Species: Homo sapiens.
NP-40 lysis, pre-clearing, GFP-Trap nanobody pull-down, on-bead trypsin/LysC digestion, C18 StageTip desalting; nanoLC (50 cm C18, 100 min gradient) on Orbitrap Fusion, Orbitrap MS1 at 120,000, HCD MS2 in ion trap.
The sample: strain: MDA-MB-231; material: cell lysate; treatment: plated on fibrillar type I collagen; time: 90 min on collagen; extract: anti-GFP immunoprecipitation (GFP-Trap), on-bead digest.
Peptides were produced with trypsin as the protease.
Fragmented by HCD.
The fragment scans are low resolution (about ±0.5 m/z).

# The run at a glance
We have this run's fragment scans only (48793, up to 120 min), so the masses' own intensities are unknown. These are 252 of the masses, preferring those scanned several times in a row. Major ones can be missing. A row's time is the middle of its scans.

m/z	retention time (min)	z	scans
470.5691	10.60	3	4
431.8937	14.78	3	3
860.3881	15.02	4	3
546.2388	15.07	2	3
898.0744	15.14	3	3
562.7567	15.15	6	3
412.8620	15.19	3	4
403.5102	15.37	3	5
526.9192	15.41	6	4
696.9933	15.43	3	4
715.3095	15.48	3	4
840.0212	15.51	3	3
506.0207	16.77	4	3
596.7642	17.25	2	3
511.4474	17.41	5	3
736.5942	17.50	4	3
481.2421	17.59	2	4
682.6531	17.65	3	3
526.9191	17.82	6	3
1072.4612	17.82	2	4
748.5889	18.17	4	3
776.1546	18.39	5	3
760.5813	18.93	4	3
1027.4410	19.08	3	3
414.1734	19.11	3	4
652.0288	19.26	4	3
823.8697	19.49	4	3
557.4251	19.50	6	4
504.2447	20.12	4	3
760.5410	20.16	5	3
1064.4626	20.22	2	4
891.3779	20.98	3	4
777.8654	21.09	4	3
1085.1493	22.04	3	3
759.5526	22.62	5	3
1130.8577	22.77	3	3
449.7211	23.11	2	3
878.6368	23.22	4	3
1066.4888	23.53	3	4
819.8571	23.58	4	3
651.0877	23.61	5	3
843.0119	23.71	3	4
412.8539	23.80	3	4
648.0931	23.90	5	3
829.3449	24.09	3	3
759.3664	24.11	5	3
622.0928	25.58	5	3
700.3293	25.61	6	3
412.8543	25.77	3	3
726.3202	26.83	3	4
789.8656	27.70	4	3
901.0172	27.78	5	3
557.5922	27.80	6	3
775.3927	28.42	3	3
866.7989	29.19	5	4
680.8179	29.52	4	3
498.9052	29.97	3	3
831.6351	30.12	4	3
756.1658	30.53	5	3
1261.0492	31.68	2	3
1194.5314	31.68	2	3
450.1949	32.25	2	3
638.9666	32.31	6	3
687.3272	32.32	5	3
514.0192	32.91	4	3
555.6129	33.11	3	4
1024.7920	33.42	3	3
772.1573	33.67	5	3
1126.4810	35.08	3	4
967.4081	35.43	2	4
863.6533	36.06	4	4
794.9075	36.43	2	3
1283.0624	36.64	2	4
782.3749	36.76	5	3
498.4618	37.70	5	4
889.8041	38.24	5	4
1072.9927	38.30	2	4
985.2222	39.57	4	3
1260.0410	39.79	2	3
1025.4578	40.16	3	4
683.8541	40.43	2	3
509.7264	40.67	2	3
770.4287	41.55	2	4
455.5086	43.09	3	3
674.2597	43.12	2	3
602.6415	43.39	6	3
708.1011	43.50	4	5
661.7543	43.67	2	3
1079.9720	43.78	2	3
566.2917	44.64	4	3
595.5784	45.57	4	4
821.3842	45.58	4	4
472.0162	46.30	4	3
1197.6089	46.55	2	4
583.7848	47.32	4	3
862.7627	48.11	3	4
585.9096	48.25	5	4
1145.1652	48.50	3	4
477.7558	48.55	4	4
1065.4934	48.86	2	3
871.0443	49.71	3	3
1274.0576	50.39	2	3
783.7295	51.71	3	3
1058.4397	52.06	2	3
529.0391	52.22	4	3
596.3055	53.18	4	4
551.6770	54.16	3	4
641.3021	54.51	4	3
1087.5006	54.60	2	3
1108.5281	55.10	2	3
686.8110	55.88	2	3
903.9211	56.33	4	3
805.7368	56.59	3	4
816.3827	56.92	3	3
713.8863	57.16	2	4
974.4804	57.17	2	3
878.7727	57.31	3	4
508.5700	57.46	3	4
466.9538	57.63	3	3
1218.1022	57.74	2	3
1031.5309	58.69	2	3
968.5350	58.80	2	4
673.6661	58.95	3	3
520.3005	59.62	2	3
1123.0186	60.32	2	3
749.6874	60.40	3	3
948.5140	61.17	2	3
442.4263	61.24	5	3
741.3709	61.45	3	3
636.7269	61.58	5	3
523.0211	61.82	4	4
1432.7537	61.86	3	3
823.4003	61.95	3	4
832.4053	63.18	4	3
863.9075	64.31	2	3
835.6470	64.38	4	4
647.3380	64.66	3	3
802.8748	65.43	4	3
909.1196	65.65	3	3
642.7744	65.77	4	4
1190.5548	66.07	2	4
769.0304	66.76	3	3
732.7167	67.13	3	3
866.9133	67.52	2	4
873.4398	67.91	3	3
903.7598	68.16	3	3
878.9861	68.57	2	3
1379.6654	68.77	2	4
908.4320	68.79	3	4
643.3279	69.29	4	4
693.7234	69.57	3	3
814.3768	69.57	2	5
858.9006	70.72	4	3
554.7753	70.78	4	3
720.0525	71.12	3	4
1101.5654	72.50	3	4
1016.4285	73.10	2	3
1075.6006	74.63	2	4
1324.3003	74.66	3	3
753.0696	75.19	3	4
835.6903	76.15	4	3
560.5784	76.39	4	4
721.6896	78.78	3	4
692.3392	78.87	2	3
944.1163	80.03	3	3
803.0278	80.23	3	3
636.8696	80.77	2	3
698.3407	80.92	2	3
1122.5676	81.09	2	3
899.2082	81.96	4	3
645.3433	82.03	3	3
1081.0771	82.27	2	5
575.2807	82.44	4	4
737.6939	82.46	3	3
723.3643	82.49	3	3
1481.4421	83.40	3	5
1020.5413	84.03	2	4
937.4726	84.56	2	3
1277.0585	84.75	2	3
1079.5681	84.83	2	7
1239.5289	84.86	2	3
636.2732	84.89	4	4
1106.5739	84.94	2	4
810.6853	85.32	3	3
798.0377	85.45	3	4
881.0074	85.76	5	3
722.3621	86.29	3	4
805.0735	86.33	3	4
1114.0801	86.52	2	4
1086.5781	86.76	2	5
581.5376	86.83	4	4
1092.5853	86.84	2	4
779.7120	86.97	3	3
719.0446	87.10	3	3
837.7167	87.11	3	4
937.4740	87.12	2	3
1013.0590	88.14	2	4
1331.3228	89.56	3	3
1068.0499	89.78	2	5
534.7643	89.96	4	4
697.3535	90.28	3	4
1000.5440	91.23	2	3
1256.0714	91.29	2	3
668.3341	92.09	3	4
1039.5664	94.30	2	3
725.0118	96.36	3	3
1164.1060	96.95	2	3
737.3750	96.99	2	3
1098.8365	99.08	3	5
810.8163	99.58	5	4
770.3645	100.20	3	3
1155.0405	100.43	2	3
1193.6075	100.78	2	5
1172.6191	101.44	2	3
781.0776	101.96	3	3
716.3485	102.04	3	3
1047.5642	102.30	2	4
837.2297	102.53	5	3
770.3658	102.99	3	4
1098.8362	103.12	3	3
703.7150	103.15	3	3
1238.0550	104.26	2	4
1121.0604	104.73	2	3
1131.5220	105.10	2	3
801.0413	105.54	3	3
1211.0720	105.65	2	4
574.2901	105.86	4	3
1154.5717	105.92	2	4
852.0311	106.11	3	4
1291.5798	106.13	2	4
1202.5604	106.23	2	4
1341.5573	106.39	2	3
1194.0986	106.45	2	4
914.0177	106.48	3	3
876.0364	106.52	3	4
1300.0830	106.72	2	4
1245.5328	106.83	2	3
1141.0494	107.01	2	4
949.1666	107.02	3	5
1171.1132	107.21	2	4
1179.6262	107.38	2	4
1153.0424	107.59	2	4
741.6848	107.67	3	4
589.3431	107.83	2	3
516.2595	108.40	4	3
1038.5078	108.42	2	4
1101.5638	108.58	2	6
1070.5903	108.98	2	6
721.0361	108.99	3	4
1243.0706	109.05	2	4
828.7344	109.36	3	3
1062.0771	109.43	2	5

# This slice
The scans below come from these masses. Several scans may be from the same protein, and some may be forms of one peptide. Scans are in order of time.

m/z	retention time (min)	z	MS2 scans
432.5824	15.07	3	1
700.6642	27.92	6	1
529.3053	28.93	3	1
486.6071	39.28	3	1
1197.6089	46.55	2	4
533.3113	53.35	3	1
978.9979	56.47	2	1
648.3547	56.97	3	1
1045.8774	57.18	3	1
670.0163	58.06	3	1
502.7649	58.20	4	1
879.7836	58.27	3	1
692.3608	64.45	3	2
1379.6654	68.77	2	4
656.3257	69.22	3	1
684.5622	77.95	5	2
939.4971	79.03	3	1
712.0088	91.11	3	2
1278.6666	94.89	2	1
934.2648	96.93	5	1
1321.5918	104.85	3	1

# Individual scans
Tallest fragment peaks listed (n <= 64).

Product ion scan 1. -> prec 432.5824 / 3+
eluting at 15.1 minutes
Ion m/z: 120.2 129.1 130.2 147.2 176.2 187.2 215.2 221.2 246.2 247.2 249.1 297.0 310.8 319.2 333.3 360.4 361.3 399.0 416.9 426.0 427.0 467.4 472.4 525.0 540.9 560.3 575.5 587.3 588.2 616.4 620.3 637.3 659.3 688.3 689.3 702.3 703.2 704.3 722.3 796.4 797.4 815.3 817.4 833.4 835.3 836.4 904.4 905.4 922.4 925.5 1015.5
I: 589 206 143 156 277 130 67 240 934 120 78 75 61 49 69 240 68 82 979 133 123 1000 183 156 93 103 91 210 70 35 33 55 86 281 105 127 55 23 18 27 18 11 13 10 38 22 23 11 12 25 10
Leading candidate: KELEHVNLSVK (near certain, 99%)
From: Golgin subfamily A member 4 (GOLGA4, Q13439)
Annotated peaks:
y1 147.2
y2 246.2
y3 333.3
y5 560.3
y6 659.3
y7 796.4
y7^2+ 399.0
y8 925.5
b5 637.3
b5^2+ 319.2
b7^2+ 426.0
y1-H2O 129.1
b5-NH3 620.3
b7-H2O^2+ 416.9
b10^2+ or y10-H2O^2+ 575.5
y7 M+1 797.4

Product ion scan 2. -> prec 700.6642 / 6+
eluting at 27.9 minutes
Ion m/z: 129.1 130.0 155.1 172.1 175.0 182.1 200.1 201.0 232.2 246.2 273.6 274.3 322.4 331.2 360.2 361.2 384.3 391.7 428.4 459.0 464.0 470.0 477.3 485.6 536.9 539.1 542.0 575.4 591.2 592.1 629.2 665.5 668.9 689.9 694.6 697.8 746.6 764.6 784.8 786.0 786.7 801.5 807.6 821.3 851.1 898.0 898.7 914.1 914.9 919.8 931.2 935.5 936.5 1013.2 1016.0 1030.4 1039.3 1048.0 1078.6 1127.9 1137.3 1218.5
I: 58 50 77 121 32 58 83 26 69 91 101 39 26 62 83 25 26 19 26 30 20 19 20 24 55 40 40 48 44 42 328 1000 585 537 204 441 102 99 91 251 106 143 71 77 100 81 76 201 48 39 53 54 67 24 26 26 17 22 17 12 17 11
Leading candidate: unassigned

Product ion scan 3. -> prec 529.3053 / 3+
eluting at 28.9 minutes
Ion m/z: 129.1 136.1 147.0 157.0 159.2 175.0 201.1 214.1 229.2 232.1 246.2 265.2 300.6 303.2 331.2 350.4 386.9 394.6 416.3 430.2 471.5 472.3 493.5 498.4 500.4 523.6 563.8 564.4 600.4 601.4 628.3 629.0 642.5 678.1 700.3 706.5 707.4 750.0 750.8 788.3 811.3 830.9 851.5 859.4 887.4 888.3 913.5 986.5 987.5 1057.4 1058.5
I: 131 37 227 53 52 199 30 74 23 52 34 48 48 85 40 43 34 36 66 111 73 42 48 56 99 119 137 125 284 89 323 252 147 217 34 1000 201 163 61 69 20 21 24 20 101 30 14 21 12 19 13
Leading candidate: SSGVEGRDVVALIRK (near certain, 99%)
From: Hexokinase-2 (HK2, P52789)
Annotated peaks:
y1 147.0
y2 303.2
y3 416.3
y4^2+ 265.2
y5 600.4
y5^2+ 300.6
y6^2+ 350.4
y8 913.5
y10^2+ 563.8
y11^2+ 628.3
y12^2+ 678.1
y13^2+ 706.5
y14^2+ 750.0
y14^3+ 500.4
b2 175.0
b3 232.1
b4 331.2
b8 788.3
b8^2+ 394.6
b9 887.4
b10 986.5
b11 1057.4
b13^2+ 642.5
y1-H2O 129.1
b2-H2O 157.0
b3-H2O 214.1
precursor-H2O^3+ 523.6
y5 M+1 601.4
b9 M+1 888.3
b10 M+1 987.5
b11 M+1 1058.5

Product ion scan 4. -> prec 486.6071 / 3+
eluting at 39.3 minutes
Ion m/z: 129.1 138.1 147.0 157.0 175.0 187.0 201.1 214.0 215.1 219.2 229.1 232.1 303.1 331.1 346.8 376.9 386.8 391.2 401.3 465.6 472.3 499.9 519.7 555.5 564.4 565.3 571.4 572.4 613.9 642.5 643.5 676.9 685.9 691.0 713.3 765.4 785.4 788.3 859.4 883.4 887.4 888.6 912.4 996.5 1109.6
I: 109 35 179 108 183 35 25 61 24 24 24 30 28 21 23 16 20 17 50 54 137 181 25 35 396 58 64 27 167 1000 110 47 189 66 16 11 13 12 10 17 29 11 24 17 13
Relative to scan 3, the neutral mass is about 128.09 Da lighter. Recurring here: scan 3's b3, b4, b8 and b9. Moved by the same mass, divided by the ion's charge: scan 3's y4^2+ to 201.1 (y3^2+ here), y5 to 472.3 (y4 here), y8 to 785.4 (y7 here), y10^2+ to 499.9 (y9^2+ here), y11^2+ to 564.4 (y10^2+ here).
Leading candidate: SSGVEGRDVVALIR (near certain, 99%)
From: Hexokinase-2 (HK2, P52789)
Annotated peaks:
y3 401.3
y3^2+ 201.1
y4 472.3
y5 571.4
y7 785.4
y9^2+ 499.9
y10^2+ 564.4
y11^2+ 613.9
y13^2+ 685.9
b3 232.1
b4 331.1
b8 788.3
b9 887.4
y13-H2O^2+ 676.9
b3-H2O 214.0
a2 147.0
a4 303.1
b2-H2O or y1-H2O 157.0
b2 or y1 175.0
y12^2+ or b13^2+ 642.5
y5 M+1 572.4

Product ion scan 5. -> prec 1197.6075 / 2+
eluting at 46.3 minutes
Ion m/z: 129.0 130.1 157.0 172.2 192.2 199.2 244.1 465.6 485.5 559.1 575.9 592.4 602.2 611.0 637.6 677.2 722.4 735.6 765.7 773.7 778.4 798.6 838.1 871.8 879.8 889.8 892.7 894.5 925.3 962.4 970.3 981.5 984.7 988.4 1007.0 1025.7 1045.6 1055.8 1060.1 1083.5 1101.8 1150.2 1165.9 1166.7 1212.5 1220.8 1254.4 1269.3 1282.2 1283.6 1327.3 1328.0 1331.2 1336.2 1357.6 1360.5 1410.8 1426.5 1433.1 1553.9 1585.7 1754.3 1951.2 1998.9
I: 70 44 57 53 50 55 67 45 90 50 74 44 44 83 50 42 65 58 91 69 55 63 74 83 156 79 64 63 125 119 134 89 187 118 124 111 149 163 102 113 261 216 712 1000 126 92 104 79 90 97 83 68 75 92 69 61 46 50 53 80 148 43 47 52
Leading candidate: unidentified

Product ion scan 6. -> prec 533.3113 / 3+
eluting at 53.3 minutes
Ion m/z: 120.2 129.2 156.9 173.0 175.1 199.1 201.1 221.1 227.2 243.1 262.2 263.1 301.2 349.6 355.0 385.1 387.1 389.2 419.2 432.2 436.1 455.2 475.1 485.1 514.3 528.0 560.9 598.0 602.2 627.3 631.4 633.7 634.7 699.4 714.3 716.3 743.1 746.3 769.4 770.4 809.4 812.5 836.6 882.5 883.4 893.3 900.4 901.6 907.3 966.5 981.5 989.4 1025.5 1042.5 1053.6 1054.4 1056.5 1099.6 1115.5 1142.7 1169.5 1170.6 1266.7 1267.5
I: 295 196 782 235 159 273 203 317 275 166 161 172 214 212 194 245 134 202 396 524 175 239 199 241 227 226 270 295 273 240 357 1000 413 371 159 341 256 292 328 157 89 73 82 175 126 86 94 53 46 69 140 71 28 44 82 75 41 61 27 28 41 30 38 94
Leading candidate: RPLM(ox)LAALNGLSVAR (near certain, 99%)
From: Tyrosine-protein phosphatase non-receptor type 14 (PTPN14, Q15678)
Annotated peaks:
y1 175.1
y3^2+ 173.0
y4 432.2
y6 602.2
y7 716.3
y9 900.4
b4 514.3
b7 769.4
b7^2+ 385.1
b8 882.5
b10 1053.6
b6^2+ or y7-H2O^2+ 349.6
b5 or b12^2+ 627.3
b7 M+1 770.4
b8 M+1 883.4
y9 M+1 901.6

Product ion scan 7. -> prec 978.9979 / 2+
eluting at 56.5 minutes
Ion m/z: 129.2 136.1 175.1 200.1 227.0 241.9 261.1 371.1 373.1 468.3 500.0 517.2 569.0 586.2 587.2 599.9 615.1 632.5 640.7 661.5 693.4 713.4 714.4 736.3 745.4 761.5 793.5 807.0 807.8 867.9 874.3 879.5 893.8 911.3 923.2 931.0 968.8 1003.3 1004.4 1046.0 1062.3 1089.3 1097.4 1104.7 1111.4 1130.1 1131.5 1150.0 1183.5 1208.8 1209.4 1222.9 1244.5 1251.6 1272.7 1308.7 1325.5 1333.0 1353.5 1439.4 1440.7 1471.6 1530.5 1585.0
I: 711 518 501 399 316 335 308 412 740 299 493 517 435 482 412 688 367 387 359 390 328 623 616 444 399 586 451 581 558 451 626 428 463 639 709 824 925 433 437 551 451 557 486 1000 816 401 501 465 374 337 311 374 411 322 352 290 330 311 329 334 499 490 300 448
Leading candidate: DEQINLLKEELDQQNK (near certain, 99%)
From: Golgin subfamily A member 4 (GOLGA4, Q13439)
Annotated peaks:
y2 261.1
y4 517.2
y6 745.4
y7 874.3
y8 1003.3
y9 1131.5
y10 1244.5
y12 1471.6
y12^2+ 736.3
y13 1585.0
b3 373.1
b6 713.4
b11 1325.5
b12 1440.7
y3-H2O 371.1
b2-H2O 227.0
b4-H2O 468.3
b11-NH3 1308.7

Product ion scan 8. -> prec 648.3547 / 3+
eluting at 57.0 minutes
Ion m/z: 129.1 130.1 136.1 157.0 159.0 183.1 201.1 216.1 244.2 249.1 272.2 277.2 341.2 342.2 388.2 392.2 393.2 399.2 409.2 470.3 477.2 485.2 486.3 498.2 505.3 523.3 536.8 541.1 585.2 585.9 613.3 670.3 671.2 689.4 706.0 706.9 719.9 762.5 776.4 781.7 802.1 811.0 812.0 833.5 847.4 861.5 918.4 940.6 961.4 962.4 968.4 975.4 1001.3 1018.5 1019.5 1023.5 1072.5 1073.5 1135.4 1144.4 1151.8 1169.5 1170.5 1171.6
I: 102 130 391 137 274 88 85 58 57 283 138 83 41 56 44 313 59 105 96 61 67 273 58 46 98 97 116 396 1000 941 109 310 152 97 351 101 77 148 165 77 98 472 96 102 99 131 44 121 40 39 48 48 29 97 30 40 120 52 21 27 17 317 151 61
Leading candidate: LYDILGVPPGASENELKK (near certain, 99%)
From: DnaJ homolog subfamily A member 2 (DNAJA2, O60884)
Annotated peaks:
y3 388.2
y7 847.4
y8 918.4
y9 975.4
y10 1072.5
y10^2+ 536.8
y11 1169.5
y11^2+ 585.2
y14^2+ 719.9
y15^2+ 776.4
b2 277.2
b3 392.2
b4 505.3
b9 968.4
b9^2+ 485.2
y1-H2O 129.1
y1-NH3 130.1
y5-H2O 613.3
a2 249.1
a4 477.2
imm. Y 136.1
b3 M+1 393.2
y10 M+1 1073.5
y11 M+1 1170.5

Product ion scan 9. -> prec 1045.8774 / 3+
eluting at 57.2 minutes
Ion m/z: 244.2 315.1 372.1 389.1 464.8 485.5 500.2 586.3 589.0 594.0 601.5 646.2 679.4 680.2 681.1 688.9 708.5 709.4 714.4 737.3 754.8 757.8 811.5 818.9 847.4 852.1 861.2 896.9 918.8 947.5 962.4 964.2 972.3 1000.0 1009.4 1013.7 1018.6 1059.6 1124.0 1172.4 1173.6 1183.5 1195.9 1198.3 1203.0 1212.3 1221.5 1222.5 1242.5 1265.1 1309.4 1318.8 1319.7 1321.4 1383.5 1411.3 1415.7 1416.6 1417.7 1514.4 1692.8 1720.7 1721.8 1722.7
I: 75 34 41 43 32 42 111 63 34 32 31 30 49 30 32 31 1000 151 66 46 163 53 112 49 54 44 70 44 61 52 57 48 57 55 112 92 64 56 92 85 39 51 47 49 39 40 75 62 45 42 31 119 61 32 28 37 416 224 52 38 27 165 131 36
Leading candidate: DAQGQPGLERAQQELVPPQQQASPPQLPK (very likely, 90%)
From: Protein transport protein Sec16A (SEC16A, O15027)
Annotated peaks:
y2 244.2
y4 485.5
y6 679.4
y11 1221.5
y13 1415.7
y13^2+ 708.5
y26^2+ 1411.3
b3 315.1
b4 372.1
b5 500.2
b14^2+ 754.8
b15^2+ 811.5
b16 1720.7
b16^2+ 861.2
y9-H2O 947.5
y12 or y24^2+ 1318.8
y11 M+1 1222.5
y13 M+1 1416.6
b16 M+1 1721.8

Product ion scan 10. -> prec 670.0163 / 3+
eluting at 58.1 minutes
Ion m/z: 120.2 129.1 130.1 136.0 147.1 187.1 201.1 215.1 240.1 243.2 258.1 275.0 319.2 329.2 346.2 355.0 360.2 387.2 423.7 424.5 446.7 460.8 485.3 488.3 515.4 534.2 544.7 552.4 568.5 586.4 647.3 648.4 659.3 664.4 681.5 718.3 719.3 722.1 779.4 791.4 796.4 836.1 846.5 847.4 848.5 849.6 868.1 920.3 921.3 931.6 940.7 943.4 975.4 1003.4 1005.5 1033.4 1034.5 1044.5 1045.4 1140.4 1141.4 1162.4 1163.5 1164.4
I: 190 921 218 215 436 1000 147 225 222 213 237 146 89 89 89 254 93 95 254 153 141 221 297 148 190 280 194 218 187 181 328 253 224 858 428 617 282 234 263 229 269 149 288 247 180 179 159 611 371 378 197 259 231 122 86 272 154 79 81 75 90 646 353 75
Leading candidate: SERAAFEELEKALSTAQK (near certain, 99%)
From: Golgin subfamily A member 4 (GOLGA4, Q13439)
Annotated peaks:
y1 147.1
y2 275.0
y3 346.2
y5 534.2
y6 647.3
y7 718.3
y8 846.5
y8^2+ 423.7
y9 975.4
y9^2+ 488.3
y10^2+ 544.7
b3^2+ 187.1
b7 791.4
b8 920.3
b8^2+ 460.8
b9 1033.4
b10 1162.4
b12^2+ 681.5
b17^2+ 931.6
b3-H2O 355.0
y2-NH3 or b5^2+ 258.1
y7 M+1 719.3
b8 M+1 921.3
b9 M+1 1034.5
b10 M+1 1163.5

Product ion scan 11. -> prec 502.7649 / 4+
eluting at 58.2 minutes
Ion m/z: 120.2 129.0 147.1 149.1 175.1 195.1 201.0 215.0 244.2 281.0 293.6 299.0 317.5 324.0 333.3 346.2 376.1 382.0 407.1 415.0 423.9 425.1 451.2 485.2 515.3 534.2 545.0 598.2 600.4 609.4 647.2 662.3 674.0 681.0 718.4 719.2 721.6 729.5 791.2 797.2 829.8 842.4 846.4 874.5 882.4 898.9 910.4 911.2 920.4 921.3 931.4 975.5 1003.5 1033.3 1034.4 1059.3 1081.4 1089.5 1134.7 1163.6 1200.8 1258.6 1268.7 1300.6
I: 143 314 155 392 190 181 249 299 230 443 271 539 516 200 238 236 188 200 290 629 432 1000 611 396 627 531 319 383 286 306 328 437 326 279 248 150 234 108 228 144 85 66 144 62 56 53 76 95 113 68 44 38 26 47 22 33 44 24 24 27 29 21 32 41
The same neutral mass as scan 10, at another charge and at about the same time. Shared peaks include that scan's y3, y5, y6, y7, y8, y8^2+, y9 and y10^2+.
Leading candidate: SERAAFEELEKALSTAQK (near certain, 99%)
From: Golgin subfamily A member 4 (GOLGA4, Q13439)
Annotated peaks:
y1 147.1
y3 346.2
y5 534.2
y6 647.2
y7 718.4
y8 846.4
y8^2+ 423.9
y9 975.5
y10^2+ 545.0
y11^2+ 609.4
y12^2+ 674.0
y16^3+ 598.2
b5 515.3
b6 662.3
b7 791.2
b8 920.4
b9 1033.3
b17^2+ 931.4
y1-H2O 129.0
y11-H2O^2+ 600.4
imm. F 120.2
y7 M+1 719.2
b8 M+1 921.3
b9 M+1 1034.4

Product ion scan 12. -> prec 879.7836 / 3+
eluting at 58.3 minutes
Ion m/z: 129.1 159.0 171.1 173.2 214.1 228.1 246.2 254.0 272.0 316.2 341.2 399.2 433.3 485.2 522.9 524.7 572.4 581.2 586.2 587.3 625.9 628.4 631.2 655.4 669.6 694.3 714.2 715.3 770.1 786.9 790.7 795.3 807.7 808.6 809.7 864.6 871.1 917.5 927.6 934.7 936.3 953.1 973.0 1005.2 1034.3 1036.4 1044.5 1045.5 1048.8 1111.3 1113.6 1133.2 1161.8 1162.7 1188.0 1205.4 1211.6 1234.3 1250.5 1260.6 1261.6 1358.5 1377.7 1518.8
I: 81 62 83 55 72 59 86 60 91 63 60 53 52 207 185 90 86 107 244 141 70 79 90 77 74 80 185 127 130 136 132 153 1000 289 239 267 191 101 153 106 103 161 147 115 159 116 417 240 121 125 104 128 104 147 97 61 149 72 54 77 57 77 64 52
Leading candidate: TDPPAVNGASLGPSISEPDLTSVKER (very likely, 90%)
From: Tyrosine-protein phosphatase non-receptor type 14 (PTPN14, Q15678)
Annotated peaks:
y9 1044.5
y9^2+ 522.9
y11 1260.6
y16^2+ 864.6
y23^2+ 1162.7
y24^2+ 1211.6
b6 581.2
b15 1377.7
a9 795.3
y15^2+ or y24^3+ 807.7
y9 M+1 1045.5
y11 M+1 1261.6

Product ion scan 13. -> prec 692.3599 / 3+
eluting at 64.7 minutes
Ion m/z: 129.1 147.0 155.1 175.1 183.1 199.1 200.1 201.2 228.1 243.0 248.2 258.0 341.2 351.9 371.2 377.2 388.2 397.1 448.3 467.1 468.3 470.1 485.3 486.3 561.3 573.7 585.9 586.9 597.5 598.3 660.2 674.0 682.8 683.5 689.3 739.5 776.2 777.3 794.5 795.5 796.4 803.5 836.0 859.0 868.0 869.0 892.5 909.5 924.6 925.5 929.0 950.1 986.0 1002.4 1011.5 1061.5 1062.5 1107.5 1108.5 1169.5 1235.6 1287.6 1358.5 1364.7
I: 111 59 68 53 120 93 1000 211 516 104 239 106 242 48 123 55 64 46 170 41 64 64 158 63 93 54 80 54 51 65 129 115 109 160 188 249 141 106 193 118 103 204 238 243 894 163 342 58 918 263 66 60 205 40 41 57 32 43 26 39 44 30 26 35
Leading candidate: NLIEQLEQDKGM(ox)VIAETK (near certain, 99%)
From: Golgin subfamily A member 4 (GOLGA4, Q13439)
Annotated peaks:
y1 147.0
y2 248.2
y3 377.2
y4 448.3
y5 561.3
y10 1107.5
y11 1235.6
y12 1364.7
y12^2+ 682.8
y13^2+ 739.5
y14^2+ 803.5
y15^2+ 868.0
y16^2+ 924.6
b2 228.1
b3 341.2
b4 470.1
b5 598.3
y1-H2O 129.1
y12-H2O^2+ 674.0
y14-H2O^2+ 794.5
y15-H2O^2+ 859.0
a2 200.1
y10 M+1 1108.5

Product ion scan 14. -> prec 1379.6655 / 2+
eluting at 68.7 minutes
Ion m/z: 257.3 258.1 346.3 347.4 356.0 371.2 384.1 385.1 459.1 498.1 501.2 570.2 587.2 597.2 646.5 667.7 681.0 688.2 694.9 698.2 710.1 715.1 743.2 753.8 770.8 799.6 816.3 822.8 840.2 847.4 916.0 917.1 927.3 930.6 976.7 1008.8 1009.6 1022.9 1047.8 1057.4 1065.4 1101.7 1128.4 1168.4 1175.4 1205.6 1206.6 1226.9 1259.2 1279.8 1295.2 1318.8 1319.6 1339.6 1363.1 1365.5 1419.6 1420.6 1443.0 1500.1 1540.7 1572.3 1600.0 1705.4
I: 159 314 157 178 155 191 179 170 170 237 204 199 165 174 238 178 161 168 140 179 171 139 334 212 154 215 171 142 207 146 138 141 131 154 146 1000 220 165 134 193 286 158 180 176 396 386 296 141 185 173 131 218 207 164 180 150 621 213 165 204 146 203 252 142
Leading candidate: LEQEENPGNDNVTIM(ox)ELQTQLAQK (near certain, 99%)
From: Golgin subfamily A member 4 (GOLGA4, Q13439)
Annotated peaks:
y3 346.3
y4 459.1
y5 587.2
y6 688.2
y7 816.3
y10 1205.6
y11 1318.8
y12 1419.6
y18^2+ 1008.8
y19^2+ 1065.4
b3 371.2
b6 743.2
b7 840.2
b12 1339.6
y2-H2O 257.3
y2-NH3 258.1
y5-NH3 570.2
y10 M+1 1206.6
y11 M+1 1319.6
y12 M+1 1420.6

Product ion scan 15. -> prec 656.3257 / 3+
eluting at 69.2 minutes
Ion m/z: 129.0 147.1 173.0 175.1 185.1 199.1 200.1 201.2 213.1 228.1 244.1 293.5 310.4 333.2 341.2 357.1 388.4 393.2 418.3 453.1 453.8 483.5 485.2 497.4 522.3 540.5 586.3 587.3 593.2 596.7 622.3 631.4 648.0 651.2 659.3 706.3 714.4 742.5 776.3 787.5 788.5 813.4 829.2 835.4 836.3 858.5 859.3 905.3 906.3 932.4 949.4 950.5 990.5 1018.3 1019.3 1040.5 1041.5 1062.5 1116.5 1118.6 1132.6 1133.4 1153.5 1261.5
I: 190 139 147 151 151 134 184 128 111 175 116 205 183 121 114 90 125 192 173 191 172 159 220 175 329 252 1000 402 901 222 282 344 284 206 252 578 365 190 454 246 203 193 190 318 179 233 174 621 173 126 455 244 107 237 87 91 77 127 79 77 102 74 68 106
Leading candidate: TDRQFQELNELAEFAR (near certain, 99%)
From: Calcium release-activated calcium channel protein 1 (ORAI1, Q96D31)
Annotated peaks:
y1 175.1
y3 393.2
y4 522.3
y5 593.2
y6 706.3
y7 835.4
y7^2+ 418.3
y8 949.4
y9 1062.5
y10^2+ 596.7
b6 776.3
b7 905.3
b7^2+ 453.1
b8 1018.3
b9 1132.6
b10 1261.5
b10^2+ 631.4
y2-H2O 228.1
y8-NH3 932.4
b2-H2O 199.1
b10-H2O^2+ 622.3
b12-H2O^2+ 714.4
y7 M+1 836.3
b7 M+1 906.3
y8 M+1 950.5
b8 M+1 1019.3
b9 M+1 1133.4

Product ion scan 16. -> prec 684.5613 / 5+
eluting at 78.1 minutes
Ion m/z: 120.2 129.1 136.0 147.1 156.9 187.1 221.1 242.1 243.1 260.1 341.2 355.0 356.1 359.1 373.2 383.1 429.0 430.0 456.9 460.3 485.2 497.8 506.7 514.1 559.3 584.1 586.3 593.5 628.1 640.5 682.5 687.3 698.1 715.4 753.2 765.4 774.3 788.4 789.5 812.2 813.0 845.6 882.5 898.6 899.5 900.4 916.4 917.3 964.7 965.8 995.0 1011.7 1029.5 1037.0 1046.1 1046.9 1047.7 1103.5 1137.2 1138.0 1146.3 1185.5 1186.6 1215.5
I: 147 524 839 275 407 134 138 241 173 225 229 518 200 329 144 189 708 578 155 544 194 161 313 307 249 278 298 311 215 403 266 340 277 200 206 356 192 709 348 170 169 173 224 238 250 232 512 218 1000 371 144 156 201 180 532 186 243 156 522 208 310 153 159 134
Leading candidate: KHLQEEFDASLEEKDQYISVLQTQVSLLK (near certain, 99%)
From: Golgin subfamily A member 4 (GOLGA4, Q13439)
Annotated peaks:
y1 147.1
y2 260.1
y3 373.2
y3^2+ 187.1
y4 460.3
y5 559.3
y6 687.3
y7 788.4
y8 916.4
y9 1029.5
b6 765.4
b6^2+ 383.1
b7^2+ 456.9
b8^2+ 514.1
b10 1185.5
b10^2+ 593.5
b16^2+ 964.7
b17^2+ 1046.1
b19^2+ 1146.3
y1-H2O 129.1
y2-H2O 242.1
y8-NH3 899.5
b17-H2O^2+ 1037.0
b20-H2O^2+ 1186.6
imm. Y 136.0
y7 M+1 789.5
y8 M+1 917.3

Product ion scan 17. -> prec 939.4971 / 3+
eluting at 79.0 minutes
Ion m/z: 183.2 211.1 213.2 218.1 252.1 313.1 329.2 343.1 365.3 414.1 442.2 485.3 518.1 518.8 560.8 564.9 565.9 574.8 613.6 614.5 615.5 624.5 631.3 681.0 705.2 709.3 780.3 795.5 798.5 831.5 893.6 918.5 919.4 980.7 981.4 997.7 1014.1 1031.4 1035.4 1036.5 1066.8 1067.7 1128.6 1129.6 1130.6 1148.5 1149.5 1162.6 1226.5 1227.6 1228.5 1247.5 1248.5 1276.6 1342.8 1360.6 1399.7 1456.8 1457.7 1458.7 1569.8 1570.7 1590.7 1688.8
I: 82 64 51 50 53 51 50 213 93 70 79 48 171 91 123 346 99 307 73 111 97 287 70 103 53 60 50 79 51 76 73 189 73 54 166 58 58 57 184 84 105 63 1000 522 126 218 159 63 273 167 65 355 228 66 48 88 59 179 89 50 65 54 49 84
Leading candidate: NHLPQDSQDLVLGGDVPISSIQATIAK (near certain, 99%)
From: Tyrosine-protein phosphatase non-receptor type 23 (PTPN23, Q9H3S7)
Annotated peaks:
y2 218.1
y6 631.3
y8 831.5
y9 918.5
y10 1031.4
y11 1128.6
y11^2+ 564.9
y12^2+ 614.5
y15 1456.8
y16 1569.8
y24^2+ 1226.5
b3 365.3
b3^2+ 183.2
b6 705.2
b9 1035.4
b9^2+ 518.1
b10 1148.5
b10^2+ 574.8
b11 1247.5
b11^2+ 624.5
b12 1360.6
b12^2+ 681.0
b13^2+ 709.3
b15^2+ 795.5
b16 1688.8
b17^2+ 893.6
y3-H2O 313.1
y4-H2O 414.1
y5-H2O 485.3
y9 M+1 919.4
b9 M+1 1036.5
y11 M+1 1129.6
b10 M+1 1149.5
b11 M+1 1248.5
y15 M+1 1457.7
y16 M+1 1570.7

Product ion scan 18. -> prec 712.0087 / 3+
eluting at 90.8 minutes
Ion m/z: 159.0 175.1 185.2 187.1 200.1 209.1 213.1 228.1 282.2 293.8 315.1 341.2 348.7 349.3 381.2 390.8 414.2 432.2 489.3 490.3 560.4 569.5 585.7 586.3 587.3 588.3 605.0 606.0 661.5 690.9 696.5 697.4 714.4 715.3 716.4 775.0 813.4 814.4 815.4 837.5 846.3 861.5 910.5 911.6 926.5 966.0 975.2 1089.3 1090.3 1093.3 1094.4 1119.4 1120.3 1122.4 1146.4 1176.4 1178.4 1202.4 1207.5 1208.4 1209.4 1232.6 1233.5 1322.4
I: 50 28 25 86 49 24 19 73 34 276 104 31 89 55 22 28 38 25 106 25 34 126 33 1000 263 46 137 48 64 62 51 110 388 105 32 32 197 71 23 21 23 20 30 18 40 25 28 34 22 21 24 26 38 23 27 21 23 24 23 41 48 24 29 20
Leading candidate: VEDGPSEFALYIVHESGER (very likely, 90%)
From: Ras association domain-containing protein 4 (RASSF4, Q9H2L5)
Annotated peaks:
y1 175.1
y7 813.4
y8 926.5
b8 861.5
b11^2+ 605.0
b12^2+ 661.5
y6-NH3 697.4
y6-H2O^2+ or b7-H2O^2+ 348.7
y6 or b7 714.4
y7 M+1 814.4

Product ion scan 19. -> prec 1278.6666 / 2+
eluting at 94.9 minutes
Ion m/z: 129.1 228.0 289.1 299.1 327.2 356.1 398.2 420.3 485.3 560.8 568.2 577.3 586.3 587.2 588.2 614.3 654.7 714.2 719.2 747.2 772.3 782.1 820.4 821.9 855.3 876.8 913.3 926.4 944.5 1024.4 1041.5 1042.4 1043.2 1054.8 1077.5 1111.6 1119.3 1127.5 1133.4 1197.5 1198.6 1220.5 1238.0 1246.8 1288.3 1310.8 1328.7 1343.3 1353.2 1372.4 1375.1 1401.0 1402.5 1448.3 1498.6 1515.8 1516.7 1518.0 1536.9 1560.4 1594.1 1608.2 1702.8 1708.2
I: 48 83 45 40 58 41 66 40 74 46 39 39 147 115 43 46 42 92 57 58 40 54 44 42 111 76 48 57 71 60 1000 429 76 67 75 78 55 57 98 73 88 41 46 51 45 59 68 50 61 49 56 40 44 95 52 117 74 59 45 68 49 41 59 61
Leading candidate: (ac)-ANVADTKLYDILGVPPGASENELK (very likely, 90%)
From: DnaJ homolog subfamily A member 2 (DNAJA2, O60884)
Annotated peaks:
y6 719.2
y9 944.5
y10 1041.5
y12 1197.5
b2 228.0
b3 327.2
b4 398.2
b8 855.3
b10 1133.4
b14 1515.8
y1-H2O 129.1
y7-H2O 772.3
y9-H2O 926.4
y10-NH3 1024.4
b14-NH3 1498.6
a3 299.1
a6 586.3
a7 714.2
y10 M+1 1042.4
b14 M+1 1516.7

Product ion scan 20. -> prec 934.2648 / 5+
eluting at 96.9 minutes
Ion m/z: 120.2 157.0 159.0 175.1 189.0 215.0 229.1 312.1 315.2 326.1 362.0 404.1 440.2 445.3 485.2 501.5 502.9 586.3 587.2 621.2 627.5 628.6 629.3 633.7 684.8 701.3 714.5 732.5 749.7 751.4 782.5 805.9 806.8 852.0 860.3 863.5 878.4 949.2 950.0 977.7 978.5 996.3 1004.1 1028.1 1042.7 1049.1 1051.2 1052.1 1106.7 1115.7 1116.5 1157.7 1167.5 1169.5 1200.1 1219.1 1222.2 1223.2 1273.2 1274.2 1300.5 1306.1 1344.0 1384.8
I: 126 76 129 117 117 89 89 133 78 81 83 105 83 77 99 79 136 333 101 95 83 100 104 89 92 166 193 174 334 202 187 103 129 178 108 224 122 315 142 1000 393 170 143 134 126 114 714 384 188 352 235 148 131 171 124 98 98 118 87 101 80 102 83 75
Leading candidate: TSSQVTFPIDFFEHNQQLTDVEFGGNDLLQVYNAQQIKHR as its M+3 isotope (near certain, 98%)
From: E3 ubiquitin-protein ligase UBR4 (UBR4, Q5T4S7)
Annotated peaks:
y1 175.1
y2 312.1
y3 440.2
y9 1157.7
y12^2+ 749.7
y16^2+ 949.2
y17^2+ 977.7
y18^2+ 1051.2
y19^2+ 1115.7
b2 189.0
b4 404.1
b7 751.4
b17^2+ 1004.1
b5-H2O 485.2
b6-H2O 586.3
y7-NH3 or y14^2+ 863.5
y22^2+ or y32^3+ 1273.2
imm. F 120.2
b6-H2O M+1 587.2

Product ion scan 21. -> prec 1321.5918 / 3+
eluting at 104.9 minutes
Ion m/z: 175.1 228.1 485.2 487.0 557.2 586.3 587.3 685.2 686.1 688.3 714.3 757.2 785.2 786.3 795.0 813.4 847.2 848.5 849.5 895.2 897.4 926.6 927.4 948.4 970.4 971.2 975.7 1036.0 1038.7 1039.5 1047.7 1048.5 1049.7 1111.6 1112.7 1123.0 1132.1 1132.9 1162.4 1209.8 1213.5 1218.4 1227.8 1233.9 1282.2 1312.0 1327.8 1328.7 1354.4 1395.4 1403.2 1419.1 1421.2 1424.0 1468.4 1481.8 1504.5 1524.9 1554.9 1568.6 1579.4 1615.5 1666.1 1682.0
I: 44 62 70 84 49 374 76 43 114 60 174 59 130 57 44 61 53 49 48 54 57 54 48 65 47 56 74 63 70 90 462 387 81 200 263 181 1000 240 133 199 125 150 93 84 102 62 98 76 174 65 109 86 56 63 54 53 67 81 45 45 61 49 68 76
Leading candidate: no confident match

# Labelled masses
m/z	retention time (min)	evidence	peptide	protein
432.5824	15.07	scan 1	KELEHVNLSVK	GOLGA4
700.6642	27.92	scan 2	unknown	-
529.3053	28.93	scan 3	SSGVEGRDVVALIRK	HK2
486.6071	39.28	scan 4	SSGVEGRDVVALIR	HK2
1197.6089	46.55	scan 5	unknown	-
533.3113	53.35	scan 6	RPLM(ox)LAALNGLSVAR	PTPN14
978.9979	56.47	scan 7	DEQINLLKEELDQQNK	GOLGA4
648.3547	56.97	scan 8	LYDILGVPPGASENELKK	DNAJA2
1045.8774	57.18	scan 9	DAQGQPGLERAQQELVPPQQQASPPQLPK	SEC16A
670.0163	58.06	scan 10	SERAAFEELEKALSTAQK	GOLGA4
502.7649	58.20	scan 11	SERAAFEELEKALSTAQK	GOLGA4
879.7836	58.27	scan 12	TDPPAVNGASLGPSISEPDLTSVKER	PTPN14
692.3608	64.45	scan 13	NLIEQLEQDKGM(ox)VIAETK	GOLGA4
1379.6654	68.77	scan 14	LEQEENPGNDNVTIM(ox)ELQTQLAQK	GOLGA4
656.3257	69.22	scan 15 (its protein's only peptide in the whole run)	TDRQFQELNELAEFAR	ORAI1 (rests on one peptide)
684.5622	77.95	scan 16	KHLQEEFDASLEEKDQYISVLQTQVSLLK	GOLGA4
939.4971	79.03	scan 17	NHLPQDSQDLVLGGDVPISSIQATIAK	PTPN23
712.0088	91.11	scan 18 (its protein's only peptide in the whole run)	VEDGPSEFALYIVHESGER	RASSF4 (rests on one peptide)
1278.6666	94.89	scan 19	(ac)-ANVADTKLYDILGVPPGASENELK	DNAJA2
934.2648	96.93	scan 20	TSSQVTFPIDFFEHNQQLTDVEFGGNDLLQVYNAQQIKHR as its M+3 isotope	UBR4
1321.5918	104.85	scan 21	unknown	-

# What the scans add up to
- Scans 1, 7, 10, 11, 13, 14 and 16: 6 peptides of Golgin subfamily A member 4 (GOLGA4, Q13439). These scans cover residues 204-232, 353-370, 408-425, 1478-1493, 1606-1616 and 2092-2115 of its 2230 residues.
- Scans 3 and 4: 2 peptides of Hexokinase-2 (HK2, P52789). These scans cover residues 177-191 of its 917 residues.
- Scans 6 and 12: 2 peptides of Tyrosine-protein phosphatase non-receptor type 14 (PTPN14, Q15678). These scans cover residues 794-819 and 863-877 of its 1187 residues.
- Scans 8 and 19: 2 peptides of DnaJ homolog subfamily A member 2 (DNAJA2, O60884). These scans cover residues 2-26 of its 412 residues.